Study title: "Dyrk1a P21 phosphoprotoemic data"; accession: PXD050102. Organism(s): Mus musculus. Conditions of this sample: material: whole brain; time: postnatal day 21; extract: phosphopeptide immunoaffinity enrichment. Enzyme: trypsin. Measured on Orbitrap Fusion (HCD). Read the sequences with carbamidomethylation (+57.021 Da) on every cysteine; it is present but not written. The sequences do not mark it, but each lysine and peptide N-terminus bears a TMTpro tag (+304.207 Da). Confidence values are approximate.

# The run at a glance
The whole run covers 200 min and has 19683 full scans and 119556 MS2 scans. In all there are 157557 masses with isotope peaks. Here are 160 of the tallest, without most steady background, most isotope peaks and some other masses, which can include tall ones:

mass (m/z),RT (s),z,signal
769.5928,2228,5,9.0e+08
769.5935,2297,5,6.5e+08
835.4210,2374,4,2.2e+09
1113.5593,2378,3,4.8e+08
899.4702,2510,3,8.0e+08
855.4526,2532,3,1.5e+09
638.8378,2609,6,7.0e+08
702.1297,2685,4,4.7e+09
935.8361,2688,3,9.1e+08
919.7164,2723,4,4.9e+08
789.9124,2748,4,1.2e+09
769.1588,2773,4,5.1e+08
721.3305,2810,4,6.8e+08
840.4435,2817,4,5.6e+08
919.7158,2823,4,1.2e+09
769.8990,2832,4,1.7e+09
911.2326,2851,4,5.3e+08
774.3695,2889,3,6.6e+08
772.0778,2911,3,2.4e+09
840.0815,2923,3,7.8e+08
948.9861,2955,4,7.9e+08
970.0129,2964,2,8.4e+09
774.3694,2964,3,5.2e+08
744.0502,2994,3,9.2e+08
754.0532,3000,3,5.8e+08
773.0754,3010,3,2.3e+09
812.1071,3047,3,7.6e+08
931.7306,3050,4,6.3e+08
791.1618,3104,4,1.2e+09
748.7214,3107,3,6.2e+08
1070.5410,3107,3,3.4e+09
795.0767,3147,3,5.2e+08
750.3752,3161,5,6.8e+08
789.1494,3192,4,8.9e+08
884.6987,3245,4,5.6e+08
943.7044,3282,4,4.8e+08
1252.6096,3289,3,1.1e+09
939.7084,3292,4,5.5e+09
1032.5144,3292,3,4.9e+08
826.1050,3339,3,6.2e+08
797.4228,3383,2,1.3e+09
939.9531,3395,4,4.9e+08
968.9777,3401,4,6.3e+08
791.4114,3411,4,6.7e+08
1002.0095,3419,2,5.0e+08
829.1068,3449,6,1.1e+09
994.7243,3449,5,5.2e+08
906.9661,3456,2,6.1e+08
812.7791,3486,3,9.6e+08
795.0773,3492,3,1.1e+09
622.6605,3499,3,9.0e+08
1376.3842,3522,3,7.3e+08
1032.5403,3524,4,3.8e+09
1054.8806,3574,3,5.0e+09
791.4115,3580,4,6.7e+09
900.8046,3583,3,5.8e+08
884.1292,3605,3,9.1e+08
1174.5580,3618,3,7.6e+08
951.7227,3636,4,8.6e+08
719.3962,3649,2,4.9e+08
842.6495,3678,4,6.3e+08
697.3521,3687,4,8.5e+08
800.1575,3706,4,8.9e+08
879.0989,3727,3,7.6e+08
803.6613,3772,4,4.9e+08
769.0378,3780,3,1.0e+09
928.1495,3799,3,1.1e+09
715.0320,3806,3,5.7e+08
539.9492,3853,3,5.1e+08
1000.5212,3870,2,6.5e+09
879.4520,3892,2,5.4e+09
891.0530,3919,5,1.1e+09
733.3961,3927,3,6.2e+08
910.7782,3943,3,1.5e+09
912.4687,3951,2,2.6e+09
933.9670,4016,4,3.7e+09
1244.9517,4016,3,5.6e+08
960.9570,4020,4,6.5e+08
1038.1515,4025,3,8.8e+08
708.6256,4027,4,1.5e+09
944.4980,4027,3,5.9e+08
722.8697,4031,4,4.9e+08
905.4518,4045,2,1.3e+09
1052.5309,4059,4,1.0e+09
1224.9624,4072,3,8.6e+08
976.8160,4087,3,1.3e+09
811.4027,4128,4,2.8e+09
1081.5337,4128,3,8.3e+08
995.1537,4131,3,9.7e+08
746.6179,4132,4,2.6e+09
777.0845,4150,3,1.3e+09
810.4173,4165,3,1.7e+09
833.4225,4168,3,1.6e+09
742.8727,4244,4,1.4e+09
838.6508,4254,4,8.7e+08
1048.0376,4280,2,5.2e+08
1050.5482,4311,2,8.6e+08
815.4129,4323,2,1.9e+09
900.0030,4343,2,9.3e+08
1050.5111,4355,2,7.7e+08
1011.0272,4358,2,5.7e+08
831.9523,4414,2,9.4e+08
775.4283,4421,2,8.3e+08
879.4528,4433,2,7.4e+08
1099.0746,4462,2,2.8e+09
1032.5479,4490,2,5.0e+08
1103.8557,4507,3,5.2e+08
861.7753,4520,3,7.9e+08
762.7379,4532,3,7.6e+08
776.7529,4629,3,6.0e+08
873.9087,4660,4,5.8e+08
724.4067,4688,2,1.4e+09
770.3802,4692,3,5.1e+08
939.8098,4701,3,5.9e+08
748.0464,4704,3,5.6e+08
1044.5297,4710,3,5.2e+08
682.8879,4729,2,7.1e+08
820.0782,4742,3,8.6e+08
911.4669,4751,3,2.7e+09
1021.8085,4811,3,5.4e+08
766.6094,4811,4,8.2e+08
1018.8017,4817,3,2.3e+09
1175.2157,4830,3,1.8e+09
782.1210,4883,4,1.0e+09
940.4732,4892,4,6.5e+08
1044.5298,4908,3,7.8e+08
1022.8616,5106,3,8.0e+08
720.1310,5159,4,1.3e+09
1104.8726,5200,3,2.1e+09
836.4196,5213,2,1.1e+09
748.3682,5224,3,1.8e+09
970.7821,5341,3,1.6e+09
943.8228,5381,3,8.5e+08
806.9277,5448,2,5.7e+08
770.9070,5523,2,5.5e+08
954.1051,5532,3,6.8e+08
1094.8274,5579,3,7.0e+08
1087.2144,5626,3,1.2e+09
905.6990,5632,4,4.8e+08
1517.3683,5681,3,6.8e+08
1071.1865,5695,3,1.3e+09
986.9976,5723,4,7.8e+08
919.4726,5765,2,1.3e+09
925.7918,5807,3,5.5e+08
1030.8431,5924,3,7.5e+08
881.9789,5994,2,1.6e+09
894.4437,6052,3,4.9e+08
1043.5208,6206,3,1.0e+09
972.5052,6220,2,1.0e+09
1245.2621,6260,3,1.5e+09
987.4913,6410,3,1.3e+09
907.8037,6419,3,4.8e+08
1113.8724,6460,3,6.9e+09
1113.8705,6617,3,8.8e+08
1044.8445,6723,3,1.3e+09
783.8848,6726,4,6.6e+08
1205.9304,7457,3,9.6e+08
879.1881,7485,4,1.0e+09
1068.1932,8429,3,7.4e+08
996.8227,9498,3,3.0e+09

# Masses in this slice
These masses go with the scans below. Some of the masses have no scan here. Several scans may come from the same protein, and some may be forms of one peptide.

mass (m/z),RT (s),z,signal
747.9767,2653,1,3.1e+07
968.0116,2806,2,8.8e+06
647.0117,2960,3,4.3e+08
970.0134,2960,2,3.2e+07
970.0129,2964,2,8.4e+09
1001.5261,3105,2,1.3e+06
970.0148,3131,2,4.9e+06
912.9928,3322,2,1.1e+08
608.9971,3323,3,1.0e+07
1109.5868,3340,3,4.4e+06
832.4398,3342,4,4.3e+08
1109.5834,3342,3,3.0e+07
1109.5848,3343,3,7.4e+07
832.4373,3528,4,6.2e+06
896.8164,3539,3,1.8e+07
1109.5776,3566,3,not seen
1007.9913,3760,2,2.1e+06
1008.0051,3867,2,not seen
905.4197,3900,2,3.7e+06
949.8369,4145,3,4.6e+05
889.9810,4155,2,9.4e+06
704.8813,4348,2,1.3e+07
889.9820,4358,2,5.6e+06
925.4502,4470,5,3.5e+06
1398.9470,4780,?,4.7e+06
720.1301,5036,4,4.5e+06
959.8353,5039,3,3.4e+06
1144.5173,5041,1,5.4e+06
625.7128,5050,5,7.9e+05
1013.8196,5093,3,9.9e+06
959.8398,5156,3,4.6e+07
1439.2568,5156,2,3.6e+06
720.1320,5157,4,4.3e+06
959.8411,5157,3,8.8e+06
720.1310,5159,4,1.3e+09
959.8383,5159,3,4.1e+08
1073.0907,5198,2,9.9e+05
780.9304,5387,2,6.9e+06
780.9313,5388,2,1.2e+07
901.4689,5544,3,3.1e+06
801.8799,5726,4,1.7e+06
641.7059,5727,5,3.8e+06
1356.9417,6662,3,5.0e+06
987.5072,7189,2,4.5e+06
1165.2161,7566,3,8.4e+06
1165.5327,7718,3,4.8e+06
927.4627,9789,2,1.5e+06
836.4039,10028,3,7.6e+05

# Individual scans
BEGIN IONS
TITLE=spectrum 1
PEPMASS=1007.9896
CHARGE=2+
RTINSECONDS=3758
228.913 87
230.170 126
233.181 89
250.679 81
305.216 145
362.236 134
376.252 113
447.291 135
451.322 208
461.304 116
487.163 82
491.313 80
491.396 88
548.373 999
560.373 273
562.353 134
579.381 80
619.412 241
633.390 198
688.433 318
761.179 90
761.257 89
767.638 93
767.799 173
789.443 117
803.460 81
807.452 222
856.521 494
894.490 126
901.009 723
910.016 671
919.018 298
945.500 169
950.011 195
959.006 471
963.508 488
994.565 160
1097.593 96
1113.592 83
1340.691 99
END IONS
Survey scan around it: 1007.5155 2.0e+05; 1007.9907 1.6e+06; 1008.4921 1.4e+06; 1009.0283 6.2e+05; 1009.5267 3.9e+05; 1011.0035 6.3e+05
Assignment: GVTASSSS[+79.9663]PAS[+79.9663]APK
Estimated confidence: very high, 98%
Assigned peaks: 451.322 [y1+], 548.373 [y2+], 619.412 [y3+], 362.236 [b1+], 461.304 [b2+], 562.353 [b3+], 633.390 [b4+], 807.452 [b6+], 894.490 [b7+], 688.433 [y4-H3PO4+], 856.521 [y6-H3PO4+], 789.443 [b6-H2O+], 963.508 [b8-H3PO4+], 959.006 [parent-H3PO4++], 305.216 [cleaved tag]

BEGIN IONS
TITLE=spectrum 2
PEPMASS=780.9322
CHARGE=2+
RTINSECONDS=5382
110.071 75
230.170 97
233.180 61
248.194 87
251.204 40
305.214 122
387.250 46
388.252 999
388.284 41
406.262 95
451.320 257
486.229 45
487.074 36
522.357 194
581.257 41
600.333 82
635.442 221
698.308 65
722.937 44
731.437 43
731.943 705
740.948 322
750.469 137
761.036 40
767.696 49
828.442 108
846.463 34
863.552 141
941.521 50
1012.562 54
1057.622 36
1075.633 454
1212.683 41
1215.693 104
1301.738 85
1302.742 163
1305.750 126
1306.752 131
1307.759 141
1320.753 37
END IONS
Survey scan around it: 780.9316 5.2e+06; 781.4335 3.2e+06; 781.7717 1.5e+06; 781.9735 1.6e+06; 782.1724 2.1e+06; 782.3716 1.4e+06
Assignment: T[+79.9663]PDIDLAK
Estimated confidence: very high, 99%
Assigned peaks: 451.320 [y1+], 522.357 [y2+], 635.442 [y3+], 750.469 [y4+], 863.552 [y5+], 1075.633 [y7+], 486.229 [b1+], 698.308 [b3+], 1057.622 [y7-H2O+], 600.333 [b3-H3PO4+], 828.442 [b5-H3PO4+], 941.521 [b6-H3PO4+], 1012.562 [b7-H3PO4+], 731.943 [parent-H3PO4++], 305.214 [cleaved tag]

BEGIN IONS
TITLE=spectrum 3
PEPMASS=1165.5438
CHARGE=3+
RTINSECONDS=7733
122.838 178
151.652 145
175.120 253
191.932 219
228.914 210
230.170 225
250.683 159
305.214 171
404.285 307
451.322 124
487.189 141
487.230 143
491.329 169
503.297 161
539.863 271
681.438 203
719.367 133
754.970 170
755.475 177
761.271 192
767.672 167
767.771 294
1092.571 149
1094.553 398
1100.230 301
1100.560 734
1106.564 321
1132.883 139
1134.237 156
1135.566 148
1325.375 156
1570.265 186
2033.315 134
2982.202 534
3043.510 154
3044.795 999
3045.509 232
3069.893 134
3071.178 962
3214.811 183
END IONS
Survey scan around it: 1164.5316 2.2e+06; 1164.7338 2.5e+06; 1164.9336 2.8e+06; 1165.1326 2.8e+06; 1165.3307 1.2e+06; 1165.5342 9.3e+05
Assignment: VLQ[+0.9840]KPS[+79.9663]VFGSDS[+79.9663]DDDETSVSESLQR
Estimated confidence: very low, 30%
Other candidates: VLQKPS[+79.9663]VFGSDS[+79.9663]DDDETSVSESLQR as its M+1 isotope, very low, 25%; VLQKPS[+79.9663]VFGS[+79.9663]DSDDDETSVSESLQR as its M+1 isotope, very low, 15%; VLQKPSVFGS[+79.9663]DS[+79.9663]DDDETSVSESLQR as its M+1 isotope, very low, 15%
Assigned peaks (first sequence): 175.120 [y1+], 503.297 [y4+], 719.367 [y6+], 1135.566 [y10+], 404.285 [b1+], 539.863 [b4++], 1132.883 [parent-H3PO4+++], 305.214 [cleaved tag]

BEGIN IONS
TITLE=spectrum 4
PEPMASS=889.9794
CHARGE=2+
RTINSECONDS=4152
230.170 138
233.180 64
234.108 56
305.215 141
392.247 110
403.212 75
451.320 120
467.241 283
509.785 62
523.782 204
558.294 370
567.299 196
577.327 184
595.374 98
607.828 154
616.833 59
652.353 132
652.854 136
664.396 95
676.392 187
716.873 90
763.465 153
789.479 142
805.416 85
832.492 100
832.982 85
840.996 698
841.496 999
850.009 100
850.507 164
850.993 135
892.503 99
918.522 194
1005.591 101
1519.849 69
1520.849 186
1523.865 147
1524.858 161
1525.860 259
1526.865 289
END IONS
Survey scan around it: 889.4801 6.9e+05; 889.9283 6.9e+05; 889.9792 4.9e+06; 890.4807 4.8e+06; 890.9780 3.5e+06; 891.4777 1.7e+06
Assignment: SGQVLEVS[+79.9663]GSK
Estimated confidence: very high, 98%
Assigned peaks: 451.320 [y1+], 595.374 [y3+], 392.247 [b1+], 577.327 [b3+], 676.392 [b4+], 789.479 [b5+], 918.522 [b6+], 664.396 [y4-H3PO4+], 763.465 [y5-H3PO4+], 892.503 [y6-H3PO4+], 1005.591 [y7-H3PO4+], 840.996 [parent-H3PO4++], 305.215 [cleaved tag], 841.496 [parent-H3PO4++ 13C]

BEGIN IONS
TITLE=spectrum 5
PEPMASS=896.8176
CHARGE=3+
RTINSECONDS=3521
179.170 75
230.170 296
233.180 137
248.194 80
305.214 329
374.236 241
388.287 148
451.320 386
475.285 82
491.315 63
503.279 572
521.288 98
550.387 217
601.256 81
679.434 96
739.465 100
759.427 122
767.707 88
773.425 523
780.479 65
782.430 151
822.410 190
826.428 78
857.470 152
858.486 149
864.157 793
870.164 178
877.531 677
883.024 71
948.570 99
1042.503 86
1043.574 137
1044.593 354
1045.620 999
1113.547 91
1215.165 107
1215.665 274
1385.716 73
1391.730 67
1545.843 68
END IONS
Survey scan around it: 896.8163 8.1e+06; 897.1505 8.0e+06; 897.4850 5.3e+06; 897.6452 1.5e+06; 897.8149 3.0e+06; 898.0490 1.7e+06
Assignment: S[+79.9663]EPPESEAKPAPTEVK
Estimated confidence: very high, 99%
Assigned peaks: 451.320 [y1+], 550.387 [y2+], 679.434 [y3+], 780.479 [y4+], 877.531 [y5+], 948.570 [y6+], 1045.620 [y7+], 739.465 [y8++], 883.024 [y11++], 1044.593 [y14++], 601.256 [b2+], 822.410 [b9++], 503.279 [b2-H3PO4+], 826.428 [b5-H3PO4+], 1042.503 [b7-H3PO4+], 1113.547 [b8-H3PO4+], 1545.843 [b9-H3PO4+], 773.425 [b9-H3PO4++], 857.470 [b11-H3PO4++], 864.157 [parent-H3PO4+++], 305.214 [cleaved tag]

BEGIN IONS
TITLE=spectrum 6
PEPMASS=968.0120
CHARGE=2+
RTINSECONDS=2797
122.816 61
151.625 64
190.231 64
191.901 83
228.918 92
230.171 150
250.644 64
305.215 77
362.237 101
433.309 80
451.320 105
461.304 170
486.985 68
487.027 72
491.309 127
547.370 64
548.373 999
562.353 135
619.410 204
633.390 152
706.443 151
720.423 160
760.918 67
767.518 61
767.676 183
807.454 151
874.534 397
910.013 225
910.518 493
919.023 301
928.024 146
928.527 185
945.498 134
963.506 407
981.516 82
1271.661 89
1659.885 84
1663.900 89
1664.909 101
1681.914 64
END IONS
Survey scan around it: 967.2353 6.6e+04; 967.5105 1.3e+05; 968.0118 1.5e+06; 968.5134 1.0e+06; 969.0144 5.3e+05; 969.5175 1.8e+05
Against scan 1, this peptide measures about 79.96 Da lighter. Shared peaks include that scan's b1+, b2+, b3+, b4+, b6+, y1+, y2+ and y3+.
Assignment: GVTASSSS[+79.9663]PASAPK
Estimated confidence: high, 85%
Other candidates: GVTASSS[+79.9663]SPASAPK, very low, 15%
Same sequence; the site is what is uncertain.
Assigned peaks (first sequence): 451.320 [y1+], 548.373 [y2+], 619.410 [y3+], 706.443 [y4+], 874.534 [y6+], 362.237 [b1+], 461.304 [b2+], 562.353 [b3+], 633.390 [b4+], 720.423 [b5+], 807.454 [b6+], 963.506 [b8-H3PO4+], 433.309 [a2+], 919.023 [parent-H3PO4++], 305.215 [cleaved tag]

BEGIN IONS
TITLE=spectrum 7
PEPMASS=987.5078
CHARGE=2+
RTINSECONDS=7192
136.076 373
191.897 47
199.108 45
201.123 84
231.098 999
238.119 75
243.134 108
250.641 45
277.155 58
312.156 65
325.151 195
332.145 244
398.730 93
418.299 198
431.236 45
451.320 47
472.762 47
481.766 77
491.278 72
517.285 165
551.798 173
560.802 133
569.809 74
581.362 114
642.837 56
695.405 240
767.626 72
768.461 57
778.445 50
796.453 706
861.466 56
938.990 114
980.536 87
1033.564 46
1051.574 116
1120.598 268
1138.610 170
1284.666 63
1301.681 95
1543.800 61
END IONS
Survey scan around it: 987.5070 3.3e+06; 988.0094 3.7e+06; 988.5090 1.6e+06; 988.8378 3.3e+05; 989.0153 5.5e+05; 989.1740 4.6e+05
Assignment: IYNTPSASYLEVTPD
Estimated confidence: very high, 99%
Assigned peaks: 231.098 [y2+], 332.145 [y3+], 418.299 [b1+], 581.362 [b2+], 695.405 [b3+], 796.453 [b4+], 980.536 [b6+], 1051.574 [b7+], 1138.610 [b8+], 1301.681 [b9+], 1543.800 [b11+], 778.445 [b4-H2O+], 1033.564 [b7-H2O+], 1120.598 [b8-H2O+], 768.461 [a4+], 199.108 [int(TP)], 201.123 [int(VT)], 243.134 [int(LE)], 277.155 [int(YL)], 136.076 [immonium Y]

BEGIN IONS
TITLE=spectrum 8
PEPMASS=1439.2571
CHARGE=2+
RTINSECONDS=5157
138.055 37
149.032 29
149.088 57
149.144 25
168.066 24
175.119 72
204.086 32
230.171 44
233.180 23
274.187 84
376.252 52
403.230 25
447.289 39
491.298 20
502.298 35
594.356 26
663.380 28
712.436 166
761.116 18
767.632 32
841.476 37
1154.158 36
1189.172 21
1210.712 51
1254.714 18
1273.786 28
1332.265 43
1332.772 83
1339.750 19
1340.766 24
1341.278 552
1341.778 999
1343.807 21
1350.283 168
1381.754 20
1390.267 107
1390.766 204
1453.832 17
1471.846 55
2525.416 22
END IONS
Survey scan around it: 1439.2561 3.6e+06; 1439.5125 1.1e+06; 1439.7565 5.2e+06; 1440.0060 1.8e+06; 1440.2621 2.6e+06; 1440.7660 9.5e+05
Assignment: AAFS[+79.9663]KDES[+79.9663]KEPIVEVR
Estimated confidence: very high, 99%
Assigned peaks: 175.119 [y1+], 274.187 [y2+], 403.230 [y3+], 502.298 [y4+], 712.436 [y6+], 841.476 [y7+], 1273.786 [y8+], 376.252 [b1+], 447.289 [b2+], 594.356 [b3+], 1471.846 [y10-H3PO4+], 663.380 [b4-H3PO4+], 1210.712 [b6-H3PO4+], 1339.750 [b7-H3PO4+], 1390.267 [parent-H3PO4++], 1390.766 [parent-H3PO4++ 13C]

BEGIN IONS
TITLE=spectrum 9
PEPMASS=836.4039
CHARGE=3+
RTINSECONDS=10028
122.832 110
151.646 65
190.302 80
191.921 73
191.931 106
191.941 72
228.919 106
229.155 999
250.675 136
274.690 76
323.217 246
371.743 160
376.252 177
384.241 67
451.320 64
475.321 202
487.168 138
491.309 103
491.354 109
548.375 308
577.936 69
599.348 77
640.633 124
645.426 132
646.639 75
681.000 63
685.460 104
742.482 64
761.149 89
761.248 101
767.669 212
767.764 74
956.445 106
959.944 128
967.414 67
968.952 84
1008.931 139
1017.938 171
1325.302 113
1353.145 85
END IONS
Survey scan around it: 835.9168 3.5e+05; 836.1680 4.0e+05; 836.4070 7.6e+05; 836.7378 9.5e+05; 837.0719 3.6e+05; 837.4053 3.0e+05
Assignment: MSCQQS[+79.9663]QQQFQPPPK
Estimated confidence: very low, 25%
Other candidates: MS[+79.9663]CQQSQQQFQPPPK, very low, 15%
Same sequence; the site is what is uncertain.
Assigned peaks (first sequence): 451.320 [y1+], 548.375 [y2+], 274.690 [y2++], 645.426 [y3+], 323.217 [y3++], 742.482 [y4+], 371.743 [y4++]

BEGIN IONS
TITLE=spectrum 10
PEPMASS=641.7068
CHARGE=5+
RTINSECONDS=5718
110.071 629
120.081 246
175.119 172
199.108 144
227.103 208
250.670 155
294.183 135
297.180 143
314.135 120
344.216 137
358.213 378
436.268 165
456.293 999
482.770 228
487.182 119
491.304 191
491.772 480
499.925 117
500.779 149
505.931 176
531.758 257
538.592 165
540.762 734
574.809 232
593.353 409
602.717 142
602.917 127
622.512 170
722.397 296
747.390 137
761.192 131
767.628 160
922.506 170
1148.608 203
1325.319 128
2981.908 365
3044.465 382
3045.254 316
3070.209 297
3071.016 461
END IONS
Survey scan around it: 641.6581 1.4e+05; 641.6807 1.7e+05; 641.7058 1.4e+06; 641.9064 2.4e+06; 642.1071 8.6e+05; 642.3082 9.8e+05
Assignment: RGS[+79.9663]QPST[+79.9663]PRLS[+79.9663]PTFPESIEHPLAR
Estimated confidence: moderate, 75%
Other candidates: RGS[+79.9663]QPS[+79.9663]TPRLS[+79.9663]PTFPESIEHPLAR, very low, 5%
Same sequence; the site is what is uncertain.
Assigned peaks (first sequence): 175.119 [y1+], 456.293 [y4+], 593.353 [y5+], 297.180 [y5++], 722.397 [y6+], 922.506 [y8+], 1148.608 [y10+], 574.809 [y10++], 747.390 [y13++], 250.670 [b2-H2O++], 294.183 [b3-H3PO4++], 358.213 [b4-H3PO4++], 540.762 [b7-H3PO4++], 199.108 [int(PT)], 227.103 [int(PE)], 314.135 [int(PES)], 110.071 [immonium H], 120.081 [immonium F]

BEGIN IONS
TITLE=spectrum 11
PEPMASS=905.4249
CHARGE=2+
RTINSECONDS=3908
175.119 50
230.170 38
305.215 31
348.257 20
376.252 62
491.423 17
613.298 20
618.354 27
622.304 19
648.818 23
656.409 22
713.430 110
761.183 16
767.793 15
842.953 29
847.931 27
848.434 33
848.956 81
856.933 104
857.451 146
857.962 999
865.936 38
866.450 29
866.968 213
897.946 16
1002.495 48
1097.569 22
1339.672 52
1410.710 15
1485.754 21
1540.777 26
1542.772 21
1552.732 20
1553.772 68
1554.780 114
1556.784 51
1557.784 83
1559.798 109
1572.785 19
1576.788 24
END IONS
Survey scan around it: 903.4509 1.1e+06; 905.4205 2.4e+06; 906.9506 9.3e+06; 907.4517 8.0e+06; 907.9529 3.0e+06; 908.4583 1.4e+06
Assignment: unassigned

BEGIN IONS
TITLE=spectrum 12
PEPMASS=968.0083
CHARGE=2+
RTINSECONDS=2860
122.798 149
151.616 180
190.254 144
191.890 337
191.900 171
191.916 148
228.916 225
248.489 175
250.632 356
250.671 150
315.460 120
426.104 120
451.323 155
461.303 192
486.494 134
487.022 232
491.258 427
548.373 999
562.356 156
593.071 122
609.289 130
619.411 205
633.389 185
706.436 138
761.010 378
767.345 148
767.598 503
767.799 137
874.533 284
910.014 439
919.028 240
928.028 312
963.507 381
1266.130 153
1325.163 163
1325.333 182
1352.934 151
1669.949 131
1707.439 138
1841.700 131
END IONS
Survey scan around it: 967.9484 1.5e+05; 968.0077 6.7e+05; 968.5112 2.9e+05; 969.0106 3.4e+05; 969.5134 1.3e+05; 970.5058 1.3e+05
Assignment: GVTASSSS[+79.9663]PASAPK
Estimated confidence: low, 45%
Other candidates: GVTAS[+79.9663]SSSPASAPK, very low, 25%; GVTASS[+79.9663]SSPASAPK, very low, 15%; GVTASSS[+79.9663]SPASAPK, very low, 15%
Same sequence; the site is what is uncertain.
Assigned peaks (first sequence): 451.323 [y1+], 548.373 [y2+], 619.411 [y3+], 706.436 [y4+], 874.533 [y6+], 461.303 [b2+], 562.356 [b3+], 633.389 [b4+], 963.507 [b8-H3PO4+], 919.028 [parent-H3PO4++]

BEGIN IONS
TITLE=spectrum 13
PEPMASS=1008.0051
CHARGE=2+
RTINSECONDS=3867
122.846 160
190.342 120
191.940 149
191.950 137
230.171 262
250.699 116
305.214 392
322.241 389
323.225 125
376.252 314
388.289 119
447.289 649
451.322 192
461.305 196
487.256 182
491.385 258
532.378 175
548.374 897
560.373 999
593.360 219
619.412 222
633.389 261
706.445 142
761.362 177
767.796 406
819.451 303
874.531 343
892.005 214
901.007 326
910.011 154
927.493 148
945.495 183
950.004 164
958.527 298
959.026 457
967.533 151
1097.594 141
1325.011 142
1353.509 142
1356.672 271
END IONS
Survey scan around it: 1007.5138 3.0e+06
Assignment: GVTAS[+79.9663]SSS[+79.9663]PASAPK
Estimated confidence: low, 40%
Other candidates: GVTASS[+79.9663]SS[+79.9663]PASAPK, very low, 15%; GVTASSS[+79.9663]S[+79.9663]PASAPK, very low, 10%; GVTAS[+79.9663]SS[+79.9663]SPASAPK, very low, 10%
Same sequence; the site is what is uncertain.
Assigned peaks (first sequence): 451.322 [y1+], 548.374 [y2+], 619.412 [y3+], 706.445 [y4+], 874.531 [y6+], 461.305 [b2+], 633.389 [b4+], 305.214 [cleaved tag]

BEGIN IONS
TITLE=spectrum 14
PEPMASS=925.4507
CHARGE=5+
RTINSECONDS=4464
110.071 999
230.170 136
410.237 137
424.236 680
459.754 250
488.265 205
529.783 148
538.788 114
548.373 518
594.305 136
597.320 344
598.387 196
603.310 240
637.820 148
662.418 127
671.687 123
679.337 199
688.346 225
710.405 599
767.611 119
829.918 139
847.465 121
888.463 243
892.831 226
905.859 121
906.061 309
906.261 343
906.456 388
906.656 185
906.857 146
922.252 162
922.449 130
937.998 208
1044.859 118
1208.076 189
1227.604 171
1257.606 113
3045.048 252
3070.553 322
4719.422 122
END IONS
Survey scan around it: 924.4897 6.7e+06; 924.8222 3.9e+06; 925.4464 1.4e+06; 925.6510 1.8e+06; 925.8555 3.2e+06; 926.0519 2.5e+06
Assignment: YELHAGTESTPSVVVHVCES[+79.9663]ETEEEEDTKNPK
Estimated confidence: low, 40%
Other candidates: YELHAGTESTPSVVVHVCESET[+79.9663]EEEEDTKNPK, very low, 20%; YELHAGTES[+79.9663]TPSVVVHVCESETEEEEDTKNPK, very low, 20%
Same sequence; the site is what is uncertain.
Assigned peaks (first sequence): 548.373 [y2+], 662.418 [y3+], 598.387 [y5++], 597.320 [b2+], 710.405 [b3+], 847.465 [b4+], 424.236 [b4++], 459.754 [b5++], 488.265 [b6++], 538.788 [b7++], 603.310 [b8++], 888.463 [b14++], 937.998 [b15++], 1208.076 [y15-H3PO4++], 1257.606 [y16-H3PO4++], 529.783 [b7-H2O++], 594.305 [b8-H2O++], 637.820 [b9-H2O++], 688.346 [b10-H2O++], 829.918 [b13-H2O++], 905.859 [parent-H3PO4^5], 110.071 [immonium H], 906.061 [parent-H3PO4^5 13C], 906.261 [parent-H3PO4^5 13C2], 906.456 [parent-H3PO4^5 13C3]

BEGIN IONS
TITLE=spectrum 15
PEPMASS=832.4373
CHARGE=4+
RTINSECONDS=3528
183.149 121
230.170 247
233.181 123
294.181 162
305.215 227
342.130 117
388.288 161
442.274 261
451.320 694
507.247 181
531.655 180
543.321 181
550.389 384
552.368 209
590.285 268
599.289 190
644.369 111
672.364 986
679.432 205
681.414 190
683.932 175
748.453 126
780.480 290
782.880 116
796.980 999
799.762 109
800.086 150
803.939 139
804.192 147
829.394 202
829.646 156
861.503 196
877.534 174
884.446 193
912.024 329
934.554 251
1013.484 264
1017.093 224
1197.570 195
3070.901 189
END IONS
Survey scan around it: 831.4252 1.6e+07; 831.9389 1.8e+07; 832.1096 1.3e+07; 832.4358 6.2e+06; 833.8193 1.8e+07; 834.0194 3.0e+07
Assignment: HTEPNETT[+79.9663]PLTEPEKGPVETK
Estimated confidence: moderate, 80%
Other candidates: HTEPNET[+79.9663]TPLTEPEKGPVETK, very low, 20%
Same sequence; the site is what is uncertain.
Assigned peaks (first sequence): 451.320 [y1+], 552.368 [y2+], 681.414 [y3+], 780.480 [y4+], 877.534 [y5+], 934.554 [y6+], 683.932 [y7++], 748.453 [y8++], 796.980 [y9++], 531.655 [y9+++], 861.503 [y10++], 912.024 [y11++], 1017.093 [y13++], 442.274 [b1+], 543.321 [b2+], 672.364 [b3+], 644.369 [a3+], 305.215 [cleaved tag]

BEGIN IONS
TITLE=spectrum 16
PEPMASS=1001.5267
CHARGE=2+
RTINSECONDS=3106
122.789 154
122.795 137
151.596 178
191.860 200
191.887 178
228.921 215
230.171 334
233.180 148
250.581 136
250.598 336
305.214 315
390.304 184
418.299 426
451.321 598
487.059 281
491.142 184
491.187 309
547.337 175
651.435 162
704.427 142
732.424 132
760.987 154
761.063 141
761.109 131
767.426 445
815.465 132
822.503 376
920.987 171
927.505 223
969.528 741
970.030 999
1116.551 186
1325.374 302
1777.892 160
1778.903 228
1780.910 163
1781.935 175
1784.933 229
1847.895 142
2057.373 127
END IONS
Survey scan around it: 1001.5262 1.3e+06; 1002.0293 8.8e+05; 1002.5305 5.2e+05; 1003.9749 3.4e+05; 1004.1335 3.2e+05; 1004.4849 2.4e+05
Assignment: LEGQM[+15.9949]GEDGNSIK
Estimated confidence: high, 90%
Assigned peaks: 451.321 [y1+], 651.435 [y3+], 822.503 [y5+], 418.299 [b1+], 547.337 [b2+], 732.424 [b4+], 815.465 [b5-CH4SO+], 1116.551 [b8-CH4SO+], 390.304 [a1+], 704.427 [a4+], 969.528 [parent-CH4SO++], 305.214 [cleaved tag], 970.030 [parent-CH4SO++ 13C]

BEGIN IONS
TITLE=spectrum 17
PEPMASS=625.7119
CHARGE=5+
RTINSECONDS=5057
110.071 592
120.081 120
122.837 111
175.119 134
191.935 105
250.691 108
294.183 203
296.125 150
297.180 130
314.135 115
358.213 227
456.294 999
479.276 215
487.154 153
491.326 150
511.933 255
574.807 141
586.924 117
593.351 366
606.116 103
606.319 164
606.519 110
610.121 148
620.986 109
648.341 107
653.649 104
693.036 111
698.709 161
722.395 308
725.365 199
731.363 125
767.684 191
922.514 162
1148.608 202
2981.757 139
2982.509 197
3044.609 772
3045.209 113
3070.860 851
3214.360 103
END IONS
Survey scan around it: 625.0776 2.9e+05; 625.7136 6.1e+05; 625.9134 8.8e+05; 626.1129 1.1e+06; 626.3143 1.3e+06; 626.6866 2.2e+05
Assignment: RGS[+79.9663]QPSTPRLS[+79.9663]PTFPESIEHPLAR
Estimated confidence: low, 40%
Other candidates: RGS[+79.9663]QPST[+79.9663]PRLSPTFPESIEHPLAR, very low, 25%; RGS[+79.9663]QPS[+79.9663]TPRLSPTFPESIEHPLAR, very low, 10%; RGS[+79.9663]QPSTPRLSPT[+79.9663]FPESIEHPLAR, very low, 5%
Same sequence; the site is what is uncertain.
Assigned peaks (first sequence): 175.119 [y1+], 456.294 [y4+], 593.351 [y5+], 297.180 [y5++], 722.395 [y6+], 922.514 [y8+], 1148.608 [y10+], 574.807 [y10++], 648.341 [y11++], 294.183 [b3-H3PO4++], 358.213 [b4-H3PO4++], 606.116 [parent-H3PO4^5], 296.125 [int(PES-H2O)], 314.135 [int(PES)], 110.071 [immonium H], 120.081 [immonium F], 606.319 [parent-H3PO4^5 13C], 606.519 [parent-H3PO4^5 13C2]

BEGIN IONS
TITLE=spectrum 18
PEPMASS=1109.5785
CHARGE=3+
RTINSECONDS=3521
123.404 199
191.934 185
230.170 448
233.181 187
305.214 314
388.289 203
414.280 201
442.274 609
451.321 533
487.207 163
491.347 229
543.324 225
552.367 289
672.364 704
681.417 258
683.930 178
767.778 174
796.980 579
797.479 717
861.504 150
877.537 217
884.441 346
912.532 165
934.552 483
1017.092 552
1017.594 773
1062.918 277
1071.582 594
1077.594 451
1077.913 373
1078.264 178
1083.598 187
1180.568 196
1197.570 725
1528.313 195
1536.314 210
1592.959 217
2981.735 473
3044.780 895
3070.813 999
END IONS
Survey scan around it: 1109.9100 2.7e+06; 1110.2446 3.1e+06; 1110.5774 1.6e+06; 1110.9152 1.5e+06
Assignment: HTEPNETT[+79.9663]PLTEPEKGPVETK
Estimated confidence: moderate, 80%
Other candidates: HTEPNET[+79.9663]TPLTEPEKGPVETK, very low, 15%
Same sequence; the site is what is uncertain.
Assigned peaks (first sequence): 451.321 [y1+], 552.367 [y2+], 681.417 [y3+], 877.537 [y5+], 934.552 [y6+], 683.930 [y7++], 1592.959 [y9+], 796.980 [y9++], 861.504 [y10++], 1017.092 [y13++], 442.274 [b1+], 543.324 [b2+], 672.364 [b3+], 414.280 [a1+], 305.214 [cleaved tag], 797.479 [y9++ 13C], 1017.594 [y13++ 13C]

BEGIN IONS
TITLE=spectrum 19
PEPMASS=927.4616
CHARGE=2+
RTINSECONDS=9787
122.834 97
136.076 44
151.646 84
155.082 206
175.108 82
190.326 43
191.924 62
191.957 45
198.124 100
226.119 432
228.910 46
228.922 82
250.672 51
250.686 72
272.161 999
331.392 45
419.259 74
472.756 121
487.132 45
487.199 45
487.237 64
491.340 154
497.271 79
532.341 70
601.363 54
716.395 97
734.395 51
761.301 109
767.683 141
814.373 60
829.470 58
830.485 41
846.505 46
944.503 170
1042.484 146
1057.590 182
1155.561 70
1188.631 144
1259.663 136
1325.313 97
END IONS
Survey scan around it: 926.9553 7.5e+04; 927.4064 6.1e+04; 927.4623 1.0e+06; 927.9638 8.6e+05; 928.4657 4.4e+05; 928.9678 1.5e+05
Assignment: NLS[+79.9663]DIDLMAPQPGV
Estimated confidence: very high, 99%
Assigned peaks: 175.108 [y2+], 272.161 [y3+], 497.271 [y5+], 419.259 [b1+], 532.341 [b2+], 814.373 [b4+], 1042.484 [b6+], 1155.561 [b7+], 601.363 [b3-H3PO4+], 716.395 [b4-H3PO4+], 829.470 [b5-H3PO4+], 944.503 [b6-H3PO4+], 1057.590 [b7-H3PO4+], 1188.631 [b8-H3PO4+], 1259.663 [b9-H3PO4+], 155.082 [int(PG)], 198.124 [int(PQ-CO)], 226.119 [int(PQ)]

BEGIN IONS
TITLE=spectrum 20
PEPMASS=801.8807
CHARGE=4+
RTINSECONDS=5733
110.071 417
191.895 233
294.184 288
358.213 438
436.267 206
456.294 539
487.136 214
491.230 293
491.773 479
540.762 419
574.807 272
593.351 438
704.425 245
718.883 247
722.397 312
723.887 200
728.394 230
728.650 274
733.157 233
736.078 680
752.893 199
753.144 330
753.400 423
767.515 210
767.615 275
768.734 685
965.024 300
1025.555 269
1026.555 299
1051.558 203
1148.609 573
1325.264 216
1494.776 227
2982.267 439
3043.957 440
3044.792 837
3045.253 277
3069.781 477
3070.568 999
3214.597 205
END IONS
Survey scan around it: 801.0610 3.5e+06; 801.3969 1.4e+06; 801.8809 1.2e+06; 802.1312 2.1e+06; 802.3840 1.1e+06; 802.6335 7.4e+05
Assignment: RGS[+79.9663]QPST[+79.9663]PRLS[+79.9663]PTFPESIEHPLAR
Estimated confidence: moderate, 70%
Other candidates: RGS[+79.9663]QPST[+79.9663]PRLSPT[+79.9663]FPESIEHPLAR, very low, 15%
Same sequence; the site is what is uncertain.
Assigned peaks (first sequence): 456.294 [y4+], 593.351 [y5+], 722.397 [y6+], 1051.558 [y9+], 1148.609 [y10+], 574.807 [y10++], 965.024 [y17-H3PO4++], 294.184 [b3-H3PO4++], 358.213 [b4-H3PO4++], 540.762 [b7-H3PO4++], 723.887 [b10-H3PO4++], 110.071 [immonium H]

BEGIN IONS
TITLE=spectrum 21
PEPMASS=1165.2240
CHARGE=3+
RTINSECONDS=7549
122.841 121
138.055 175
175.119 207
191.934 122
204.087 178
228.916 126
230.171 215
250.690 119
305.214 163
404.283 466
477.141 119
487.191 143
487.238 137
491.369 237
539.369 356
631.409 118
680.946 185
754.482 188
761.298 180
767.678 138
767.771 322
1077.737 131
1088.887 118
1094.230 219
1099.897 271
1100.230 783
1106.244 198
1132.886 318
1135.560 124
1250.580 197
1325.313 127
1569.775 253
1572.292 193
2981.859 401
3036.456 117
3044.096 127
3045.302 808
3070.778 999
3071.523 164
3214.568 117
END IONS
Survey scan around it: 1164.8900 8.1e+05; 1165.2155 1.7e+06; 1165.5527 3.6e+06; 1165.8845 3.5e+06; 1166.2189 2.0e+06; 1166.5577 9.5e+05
Assignment: VLQKPSVFGS[+79.9663]DS[+79.9663]DDDETSVSESLQR
Estimated confidence: high, 85%
Assigned peaks: 175.119 [y1+], 1135.560 [y10+], 1250.580 [y11+], 404.283 [b1+], 1077.737 [b4+], 539.369 [b4++], 631.409 [b6++], 680.946 [b7++], 754.482 [b8++], 305.214 [cleaved tag]

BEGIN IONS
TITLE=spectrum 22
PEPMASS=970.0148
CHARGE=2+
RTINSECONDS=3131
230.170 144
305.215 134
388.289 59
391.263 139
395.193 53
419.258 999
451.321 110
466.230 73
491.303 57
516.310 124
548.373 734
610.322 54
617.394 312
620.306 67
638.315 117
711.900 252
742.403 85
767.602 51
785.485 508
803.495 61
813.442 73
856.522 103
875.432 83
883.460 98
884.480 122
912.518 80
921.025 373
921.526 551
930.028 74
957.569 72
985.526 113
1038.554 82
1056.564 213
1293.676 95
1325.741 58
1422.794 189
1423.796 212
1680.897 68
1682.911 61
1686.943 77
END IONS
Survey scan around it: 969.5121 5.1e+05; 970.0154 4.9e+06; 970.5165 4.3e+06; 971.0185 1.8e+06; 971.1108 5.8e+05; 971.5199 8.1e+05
Assignment: NPPEAATAPAS[+79.9663]PK
Estimated confidence: very high, 99%
Assigned peaks: 451.321 [y1+], 548.373 [y2+], 883.460 [y5+], 419.258 [b1+], 516.310 [b2+], 742.403 [b4+], 813.442 [b5+], 884.480 [b6+], 985.526 [b7+], 1056.564 [b8+], 617.394 [y3-H3PO4+], 785.485 [y5-H3PO4+], 856.522 [y6-H3PO4+], 957.569 [y7-H3PO4+], 1325.741 [y11-H3PO4+], 1422.794 [y12-H3PO4+], 711.900 [y12-H3PO4++], 1038.554 [b8-H2O+], 1293.676 [b11-H3PO4+], 391.263 [a1+], 921.025 [parent-H3PO4++], 395.193 [int(PPEA)], 466.230 [int(PPEAA)], 305.215 [cleaved tag], 921.526 [parent-H3PO4++ 13C], 1423.796 [y12-H3PO4+ 13C]

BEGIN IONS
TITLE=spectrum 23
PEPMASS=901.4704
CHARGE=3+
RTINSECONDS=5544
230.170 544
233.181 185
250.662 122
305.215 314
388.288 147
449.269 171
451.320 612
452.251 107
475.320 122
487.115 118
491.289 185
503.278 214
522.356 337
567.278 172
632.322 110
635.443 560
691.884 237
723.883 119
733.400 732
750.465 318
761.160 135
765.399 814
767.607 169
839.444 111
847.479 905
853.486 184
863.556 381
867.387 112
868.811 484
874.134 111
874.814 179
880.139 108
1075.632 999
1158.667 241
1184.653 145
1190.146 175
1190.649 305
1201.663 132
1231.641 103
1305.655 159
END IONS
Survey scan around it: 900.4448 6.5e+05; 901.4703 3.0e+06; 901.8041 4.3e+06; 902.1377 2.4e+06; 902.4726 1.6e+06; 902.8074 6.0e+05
Relative to scan 2, this peptide measures about 1141.54 Da heavier. The peaks in common include that scan's y1+, y2+, y3+, y4+, y5+ and y7+.
Assignment: M[+15.9949]DEGNFKT[+79.9663]PDIDLAK
Estimated confidence: very high, 99%
Assigned peaks: 451.320 [y1+], 522.356 [y2+], 635.443 [y3+], 750.465 [y4+], 863.556 [y5+], 1075.632 [y7+], 452.251 [b1+], 567.278 [b2+], 867.387 [b5+], 723.883 [b7++], 1158.667 [y8-H3PO4+], 503.278 [b2-CH4SO+], 632.322 [b3-CH4SO+], 765.399 [b8-H3PO4++], 868.811 [parent-H3PO4+++], 880.139 [parent-CH4SO+++], 305.215 [cleaved tag]

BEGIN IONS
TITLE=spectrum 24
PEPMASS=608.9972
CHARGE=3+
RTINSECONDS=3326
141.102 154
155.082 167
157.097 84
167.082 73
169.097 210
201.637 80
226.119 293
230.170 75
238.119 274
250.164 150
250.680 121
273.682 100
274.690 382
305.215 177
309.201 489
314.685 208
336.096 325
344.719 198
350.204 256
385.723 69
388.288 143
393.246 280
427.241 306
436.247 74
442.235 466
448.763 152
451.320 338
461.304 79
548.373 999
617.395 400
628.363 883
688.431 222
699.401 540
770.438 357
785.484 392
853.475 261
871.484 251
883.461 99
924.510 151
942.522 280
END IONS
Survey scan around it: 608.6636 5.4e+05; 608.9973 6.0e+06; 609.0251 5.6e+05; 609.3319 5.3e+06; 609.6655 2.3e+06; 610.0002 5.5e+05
Relative to scan 22, this peptide measures about 114.05 Da lighter. Recurring here: that scan's y1+, y2+ and y5+. Moved by the same mass: scan 22's b4+ to 628.363 (b3+ here), b5+ to 699.401 (b4+ here), b6+ to 770.438 (b5+ here), b7+ to 871.484 (b6+ here), b8+ to 942.522 (b7+ here).
Assignment: PPEAATAPAS[+79.9663]PK
Estimated confidence: very high, 99%
Assigned peaks: 451.320 [y1+], 548.373 [y2+], 274.690 [y2++], 883.461 [y5+], 442.235 [y5++], 628.363 [b3+], 699.401 [b4+], 770.438 [b5+], 871.484 [b6+], 942.522 [b7+], 617.395 [y3-H3PO4+], 309.201 [y3-H3PO4++], 688.431 [y4-H3PO4+], 344.719 [y4-H3PO4++], 785.484 [y5-H3PO4+], 393.246 [y5-H3PO4++], 853.475 [b6-H2O+], 924.510 [b7-H2O+], 141.102 [int(AP-CO)], 169.097 [int(AP)], 336.096 [int(PAS[+79.9663])], 305.215 [cleaved tag]

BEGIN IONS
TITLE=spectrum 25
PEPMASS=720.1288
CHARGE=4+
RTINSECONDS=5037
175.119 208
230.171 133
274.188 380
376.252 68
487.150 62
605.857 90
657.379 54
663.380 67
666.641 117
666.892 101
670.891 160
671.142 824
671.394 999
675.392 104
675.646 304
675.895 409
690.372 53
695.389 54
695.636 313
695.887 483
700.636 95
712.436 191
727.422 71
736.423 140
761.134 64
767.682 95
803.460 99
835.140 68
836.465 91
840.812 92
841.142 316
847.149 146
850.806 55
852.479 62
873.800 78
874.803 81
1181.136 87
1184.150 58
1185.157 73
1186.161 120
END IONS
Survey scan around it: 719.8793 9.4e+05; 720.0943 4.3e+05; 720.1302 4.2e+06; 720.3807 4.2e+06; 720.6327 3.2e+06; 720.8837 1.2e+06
The same neutral mass as scan 8, at another charge, but 2 min earlier. Recurring here: scan 8's b1+, y1+, y2+ and y6+.
Assignment: AAFS[+79.9663]KDES[+79.9663]KEPIVEVR
Estimated confidence: high, 90%
Assigned peaks: 175.119 [y1+], 274.188 [y2+], 712.436 [y6+], 376.252 [b1+], 736.423 [y10-H3PO4++], 663.380 [b4-H3PO4+], 605.857 [b6-H3PO4++], 695.636 [parent-H3PO4++++], 695.887 [parent-H3PO4++++ 13C]

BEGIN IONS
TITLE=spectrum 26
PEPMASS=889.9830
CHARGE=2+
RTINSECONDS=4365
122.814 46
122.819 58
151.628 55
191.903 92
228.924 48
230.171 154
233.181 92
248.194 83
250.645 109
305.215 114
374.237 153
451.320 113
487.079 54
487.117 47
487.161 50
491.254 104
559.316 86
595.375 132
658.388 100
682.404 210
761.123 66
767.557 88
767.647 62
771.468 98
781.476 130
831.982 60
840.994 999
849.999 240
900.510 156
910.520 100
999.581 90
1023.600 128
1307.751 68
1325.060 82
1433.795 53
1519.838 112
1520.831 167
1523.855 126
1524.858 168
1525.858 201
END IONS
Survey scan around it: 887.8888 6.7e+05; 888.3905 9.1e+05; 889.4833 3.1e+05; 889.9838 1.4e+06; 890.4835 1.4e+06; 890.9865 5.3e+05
Assignment: S[+79.9663]GQVLEVSGSK
Estimated confidence: very high, 99%
Assigned peaks: 451.320 [y1+], 595.375 [y3+], 682.404 [y4+], 781.476 [y5+], 910.520 [y6+], 1023.600 [y7+], 1307.751 [y10+], 559.316 [b3-H3PO4+], 658.388 [b4-H3PO4+], 771.468 [b5-H3PO4+], 900.510 [b6-H3PO4+], 999.581 [b7-H3PO4+], 840.994 [parent-H3PO4++], 305.215 [cleaved tag]

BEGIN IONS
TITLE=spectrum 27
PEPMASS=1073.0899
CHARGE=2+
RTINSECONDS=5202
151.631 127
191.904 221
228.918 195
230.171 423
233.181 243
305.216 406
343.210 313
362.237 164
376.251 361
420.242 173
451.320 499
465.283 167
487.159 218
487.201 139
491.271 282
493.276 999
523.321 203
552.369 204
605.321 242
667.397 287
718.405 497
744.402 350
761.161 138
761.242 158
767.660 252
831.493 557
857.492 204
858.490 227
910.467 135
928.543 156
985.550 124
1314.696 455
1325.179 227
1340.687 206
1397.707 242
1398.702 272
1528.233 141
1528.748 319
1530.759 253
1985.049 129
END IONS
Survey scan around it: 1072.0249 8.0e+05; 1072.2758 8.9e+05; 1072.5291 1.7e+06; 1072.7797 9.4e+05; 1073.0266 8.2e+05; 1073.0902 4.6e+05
Assignment: DGQLLPSSN[+0.9840]YSNIK
Estimated confidence: moderate, 75%
Assigned peaks: 451.320 [y1+], 1314.696 [y9+], 420.242 [b1+], 605.321 [b3+], 718.405 [b4+], 831.493 [b5+], 928.543 [b6+], 305.216 [cleaved tag]

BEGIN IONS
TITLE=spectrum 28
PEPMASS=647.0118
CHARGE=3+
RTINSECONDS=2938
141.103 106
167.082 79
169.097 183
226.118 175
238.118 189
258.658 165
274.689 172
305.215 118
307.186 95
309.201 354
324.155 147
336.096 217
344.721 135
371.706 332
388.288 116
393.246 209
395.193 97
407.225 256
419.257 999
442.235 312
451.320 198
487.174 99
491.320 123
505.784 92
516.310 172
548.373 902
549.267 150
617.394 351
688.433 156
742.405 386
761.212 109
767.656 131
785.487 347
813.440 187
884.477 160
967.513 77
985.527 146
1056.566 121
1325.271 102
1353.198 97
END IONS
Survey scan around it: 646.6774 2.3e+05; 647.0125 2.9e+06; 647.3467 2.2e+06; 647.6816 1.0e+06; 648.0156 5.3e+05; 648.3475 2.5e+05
Same neutral mass as scan 22, in a different charge state, but 3 min earlier. The peaks in common include that scan's b2+, b4+, b5+, b6+, b7+, b8+, y1+ and y2+.
Assignment: NPPEAATAPAS[+79.9663]PK
Estimated confidence: very high, 99%
Assigned peaks: 451.320 [y1+], 548.373 [y2+], 274.689 [y2++], 442.235 [y5++], 419.257 [b1+], 516.310 [b2+], 742.405 [b4+], 813.440 [b5+], 884.477 [b6+], 985.527 [b7+], 1056.566 [b8+], 617.394 [y3-H3PO4+], 309.201 [y3-H3PO4++], 688.433 [y4-H3PO4+], 344.721 [y4-H3PO4++], 785.487 [y5-H3PO4+], 393.246 [y5-H3PO4++], 967.513 [b7-H2O+], 141.103 [int(AP-CO)], 169.097 [int(AP)], 324.155 [int(PPE)], 336.096 [int(PAS[+79.9663])], 395.193 [int(PPEA)], 305.215 [cleaved tag]

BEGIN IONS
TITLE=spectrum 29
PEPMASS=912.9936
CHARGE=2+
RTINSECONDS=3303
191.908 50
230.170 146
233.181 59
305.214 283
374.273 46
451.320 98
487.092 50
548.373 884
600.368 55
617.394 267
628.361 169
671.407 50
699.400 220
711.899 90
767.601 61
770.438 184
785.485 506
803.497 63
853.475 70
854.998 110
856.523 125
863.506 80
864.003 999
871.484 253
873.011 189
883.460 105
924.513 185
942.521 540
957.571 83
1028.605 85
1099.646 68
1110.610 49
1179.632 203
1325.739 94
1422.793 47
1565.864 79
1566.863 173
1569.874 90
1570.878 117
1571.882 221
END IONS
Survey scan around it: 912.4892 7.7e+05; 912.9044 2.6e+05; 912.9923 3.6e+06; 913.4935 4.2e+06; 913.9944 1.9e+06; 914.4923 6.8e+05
Same neutral mass as scan 24, at another charge and at about the same time. Recurring here: scan 24's b3+, b4+, b5+, b6+, b7+, y1+, y2+ and y5+.
Assignment: PPEAATAPAS[+79.9663]PK
Estimated confidence: very high, 99%
Assigned peaks: 451.320 [y1+], 548.373 [y2+], 883.460 [y5+], 628.361 [b3+], 699.400 [b4+], 770.438 [b5+], 871.484 [b6+], 942.521 [b7+], 1110.610 [b9+], 617.394 [y3-H3PO4+], 785.485 [y5-H3PO4+], 856.523 [y6-H3PO4+], 957.571 [y7-H3PO4+], 1028.605 [y8-H3PO4+], 1099.646 [y9-H3PO4+], 1325.739 [y11-H3PO4+], 853.475 [b6-H2O+], 924.513 [b7-H2O+], 1179.632 [b10-H3PO4+], 374.273 [a1+], 600.368 [a3+], 671.407 [a4+], 864.003 [parent-H3PO4++], 305.214 [cleaved tag]

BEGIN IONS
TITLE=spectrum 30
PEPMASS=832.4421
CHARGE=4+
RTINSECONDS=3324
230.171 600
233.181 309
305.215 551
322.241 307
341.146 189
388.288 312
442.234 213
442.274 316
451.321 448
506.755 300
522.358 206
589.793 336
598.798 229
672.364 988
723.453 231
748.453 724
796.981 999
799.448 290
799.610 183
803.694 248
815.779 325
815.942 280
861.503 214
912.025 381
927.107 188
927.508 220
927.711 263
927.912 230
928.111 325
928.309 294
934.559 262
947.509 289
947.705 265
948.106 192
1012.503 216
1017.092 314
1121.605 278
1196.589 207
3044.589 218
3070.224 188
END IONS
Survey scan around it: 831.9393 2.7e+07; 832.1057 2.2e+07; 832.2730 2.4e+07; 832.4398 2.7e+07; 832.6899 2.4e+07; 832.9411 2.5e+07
Assignment: HTEPNETT[+79.9663]PLTEPEKGPVETK
Estimated confidence: high, 85%
Other candidates: HTEPNET[+79.9663]TPLTEPEKGPVETK, very low, 15%
Same sequence; the site is what is uncertain.
Assigned peaks (first sequence): 451.321 [y1+], 934.559 [y6+], 748.453 [y8++], 796.981 [y9++], 861.503 [y10++], 912.025 [y11++], 1017.092 [y13++], 442.274 [b1+], 672.364 [b3+], 442.234 [b5++], 1012.503 [b6+], 506.755 [b6++], 1196.589 [b8-H3PO4+], 598.798 [b8-H3PO4++], 341.146 [int(EPN)], 305.215 [cleaved tag]

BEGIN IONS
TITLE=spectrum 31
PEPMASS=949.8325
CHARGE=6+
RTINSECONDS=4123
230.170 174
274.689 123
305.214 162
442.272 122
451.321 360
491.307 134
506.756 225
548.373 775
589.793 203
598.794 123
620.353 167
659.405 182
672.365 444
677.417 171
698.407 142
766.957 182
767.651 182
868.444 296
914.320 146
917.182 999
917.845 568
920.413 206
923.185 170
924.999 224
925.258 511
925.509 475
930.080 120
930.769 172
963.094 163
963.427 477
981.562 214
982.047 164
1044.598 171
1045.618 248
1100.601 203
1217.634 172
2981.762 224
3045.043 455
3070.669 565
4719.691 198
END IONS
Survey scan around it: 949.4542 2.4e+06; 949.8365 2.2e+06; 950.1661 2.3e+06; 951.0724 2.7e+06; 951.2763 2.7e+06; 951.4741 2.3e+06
Assignment: HTEPNETT[+79.9663]PLTEPEKGPVETKS[+79.9663]EPPESEAKPAPTEVK as its M+2 isotope
Estimated confidence: very low, 20%
Other candidates: HTEPNETT[+79.9663]PLT[+79.9663]EPEKGPVETKSEPPESEAKPAPTEVK as its M+2 isotope, very low, 15%; HTEPNETT[+79.9663]PLTEPEKGPVET[+79.9663]KSEPPESEAKPAPTEVK as its M+2 isotope, very low, 10%
Same sequence; the site is what is uncertain.
Assigned peaks (first sequence): 451.321 [y1+], 1045.618 [y7+], 1044.598 [y14++], 1100.601 [y22+++], 442.272 [b1+], 672.365 [b3+], 506.756 [b6++], 598.794 [b8-H3PO4++], 305.214 [cleaved tag]

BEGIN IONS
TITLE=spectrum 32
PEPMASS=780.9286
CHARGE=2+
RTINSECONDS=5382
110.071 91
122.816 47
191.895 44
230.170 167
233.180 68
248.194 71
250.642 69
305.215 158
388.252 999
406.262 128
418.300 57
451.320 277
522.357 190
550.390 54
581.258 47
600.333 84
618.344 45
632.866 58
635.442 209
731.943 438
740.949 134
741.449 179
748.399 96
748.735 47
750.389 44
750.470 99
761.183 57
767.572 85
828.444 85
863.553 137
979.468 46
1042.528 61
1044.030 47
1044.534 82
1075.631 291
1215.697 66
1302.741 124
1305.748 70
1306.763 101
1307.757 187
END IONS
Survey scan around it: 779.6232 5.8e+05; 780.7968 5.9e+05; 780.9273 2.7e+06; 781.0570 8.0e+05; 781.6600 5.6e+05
Same precursor as scan 2 and at about the same time. Recurring here: that scan's y1+, y2+, y3+, y4+, y5+ and y7+.
Assignment: T[+79.9663]PDIDLAK
Estimated confidence: very high, 99%
Assigned peaks: 451.320 [y1+], 522.357 [y2+], 635.442 [y3+], 750.470 [y4+], 863.553 [y5+], 1075.631 [y7+], 600.333 [b3-H3PO4+], 828.444 [b5-H3PO4+], 731.943 [parent-H3PO4++], 305.215 [cleaved tag]

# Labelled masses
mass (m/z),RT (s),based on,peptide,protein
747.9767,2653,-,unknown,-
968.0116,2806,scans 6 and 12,GVTASSSS[+79.9663]PASAPK (site uncertain),Ncam1
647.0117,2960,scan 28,NPPEAATAPAS[+79.9663]PK,Ncam1
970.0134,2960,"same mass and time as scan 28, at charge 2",NPPEAATAPAS[+79.9663]PK,Ncam1
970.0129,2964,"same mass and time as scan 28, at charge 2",NPPEAATAPAS[+79.9663]PK,Ncam1
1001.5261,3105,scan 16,LEGQM[+15.9949]GEDGNSIK,Ncam1
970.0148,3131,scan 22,NPPEAATAPAS[+79.9663]PK,Ncam1
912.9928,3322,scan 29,PPEAATAPAS[+79.9663]PK,Ncam1
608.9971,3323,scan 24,PPEAATAPAS[+79.9663]PK,Ncam1
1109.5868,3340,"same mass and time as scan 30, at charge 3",HTEPNETT[+79.9663]PLTEPEKGPVETK (site uncertain),a variant or close relative of Ncam1
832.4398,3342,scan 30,HTEPNETT[+79.9663]PLTEPEKGPVETK (site uncertain),a variant or close relative of Ncam1
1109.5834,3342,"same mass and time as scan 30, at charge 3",HTEPNETT[+79.9663]PLTEPEKGPVETK (site uncertain),a variant or close relative of Ncam1
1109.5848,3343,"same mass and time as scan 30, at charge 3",HTEPNETT[+79.9663]PLTEPEKGPVETK (site uncertain),a variant or close relative of Ncam1
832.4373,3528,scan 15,HTEPNETT[+79.9663]PLTEPEKGPVETK (site uncertain),a variant or close relative of Ncam1
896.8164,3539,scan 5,S[+79.9663]EPPESEAKPAPTEVK,Ncam1
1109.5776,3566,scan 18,HTEPNETT[+79.9663]PLTEPEKGPVETK (site uncertain),a variant or close relative of Ncam1
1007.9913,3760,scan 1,GVTASSSS[+79.9663]PAS[+79.9663]APK,Ncam1
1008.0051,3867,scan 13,GVTAS[+79.9663]SSS[+79.9663]PASAPK (only a guess),"Ncam1, if the peptide is right"
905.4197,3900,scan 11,unknown,-
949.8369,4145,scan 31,HTEPNETT[+79.9663]PLTEPEKGPVETKS[+79.9663]EPPESEAKPAPTEVK as its M+2 isotope (only a guess),"a variant or close relative of Ncam1, if the peptide is right"
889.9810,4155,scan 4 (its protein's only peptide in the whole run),SGQVLEVS[+79.9663]GSK,Atp6v1b2 (rests on one peptide)
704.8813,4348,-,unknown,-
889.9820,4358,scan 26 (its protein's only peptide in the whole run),S[+79.9663]GQVLEVSGSK,Atp6v1b2 (rests on one peptide)
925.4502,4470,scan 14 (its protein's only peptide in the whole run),YELHAGTESTPSVVVHVCES[+79.9663]ETEEEEDTKNPK (only a guess),"Rcan3, if the peptide is right (rests on one peptide)"
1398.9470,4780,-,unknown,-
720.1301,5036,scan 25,AAFS[+79.9663]KDES[+79.9663]KEPIVEVR,Ncam1
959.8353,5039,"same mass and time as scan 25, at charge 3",AAFS[+79.9663]KDES[+79.9663]KEPIVEVR,Ncam1
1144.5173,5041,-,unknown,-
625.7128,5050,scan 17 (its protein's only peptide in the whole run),RGS[+79.9663]QPSTPRLS[+79.9663]PTFPESIEHPLAR (site uncertain),Mex3c (rests on one peptide)
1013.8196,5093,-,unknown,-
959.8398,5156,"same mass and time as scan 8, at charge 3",AAFS[+79.9663]KDES[+79.9663]KEPIVEVR,Ncam1
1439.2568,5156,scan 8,AAFS[+79.9663]KDES[+79.9663]KEPIVEVR,Ncam1
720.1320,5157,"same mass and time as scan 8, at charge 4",AAFS[+79.9663]KDES[+79.9663]KEPIVEVR,Ncam1
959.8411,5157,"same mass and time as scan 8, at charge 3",AAFS[+79.9663]KDES[+79.9663]KEPIVEVR,Ncam1
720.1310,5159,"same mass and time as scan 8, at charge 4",AAFS[+79.9663]KDES[+79.9663]KEPIVEVR,Ncam1
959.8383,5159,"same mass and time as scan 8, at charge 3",AAFS[+79.9663]KDES[+79.9663]KEPIVEVR,Ncam1
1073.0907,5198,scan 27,DGQLLPSSN[+0.9840]YSNIK (uncertain),"Ncam1, if the peptide is right"
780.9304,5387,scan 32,T[+79.9663]PDIDLAK,Ncam1
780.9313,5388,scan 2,T[+79.9663]PDIDLAK,Ncam1
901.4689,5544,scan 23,M[+15.9949]DEGNFKT[+79.9663]PDIDLAK,Ncam1
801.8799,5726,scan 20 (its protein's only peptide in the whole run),RGS[+79.9663]QPST[+79.9663]PRLS[+79.9663]PTFPESIEHPLAR (site uncertain),Mex3c (rests on one peptide)
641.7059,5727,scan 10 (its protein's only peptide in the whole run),RGS[+79.9663]QPST[+79.9663]PRLS[+79.9663]PTFPESIEHPLAR (site uncertain),Mex3c (rests on one peptide)
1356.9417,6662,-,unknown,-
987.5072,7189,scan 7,IYNTPSASYLEVTPD,Ncam1
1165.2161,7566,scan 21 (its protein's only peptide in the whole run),VLQKPSVFGS[+79.9663]DS[+79.9663]DDDETSVSESLQR,Nsrp1 (rests on one peptide)
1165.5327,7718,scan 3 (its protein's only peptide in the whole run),VLQ[+0.9840]KPS[+79.9663]VFGSDS[+79.9663]DDDETSVSESLQR (modification uncertain),Nsrp1 (rests on one peptide)
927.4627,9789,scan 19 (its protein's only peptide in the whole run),NLS[+79.9663]DIDLMAPQPGV,Tomm6 (rests on one peptide)
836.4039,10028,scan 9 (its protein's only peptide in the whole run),MSCQQS[+79.9663]QQQFQPPPK (only a guess),"Lce1f, if the peptide is right (rests on one peptide)"

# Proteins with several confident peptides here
- Scans 1, 2, 5, 6, 7, 8, 12, 15, 16, 18, 22, 23, 24, 25, 28, 29, 30 and 32: 10 peptides of Neural cell adhesion molecule 1 (Ncam1, P13595) or of its close relatives. Scans 13, 27 and 31 may belong here too.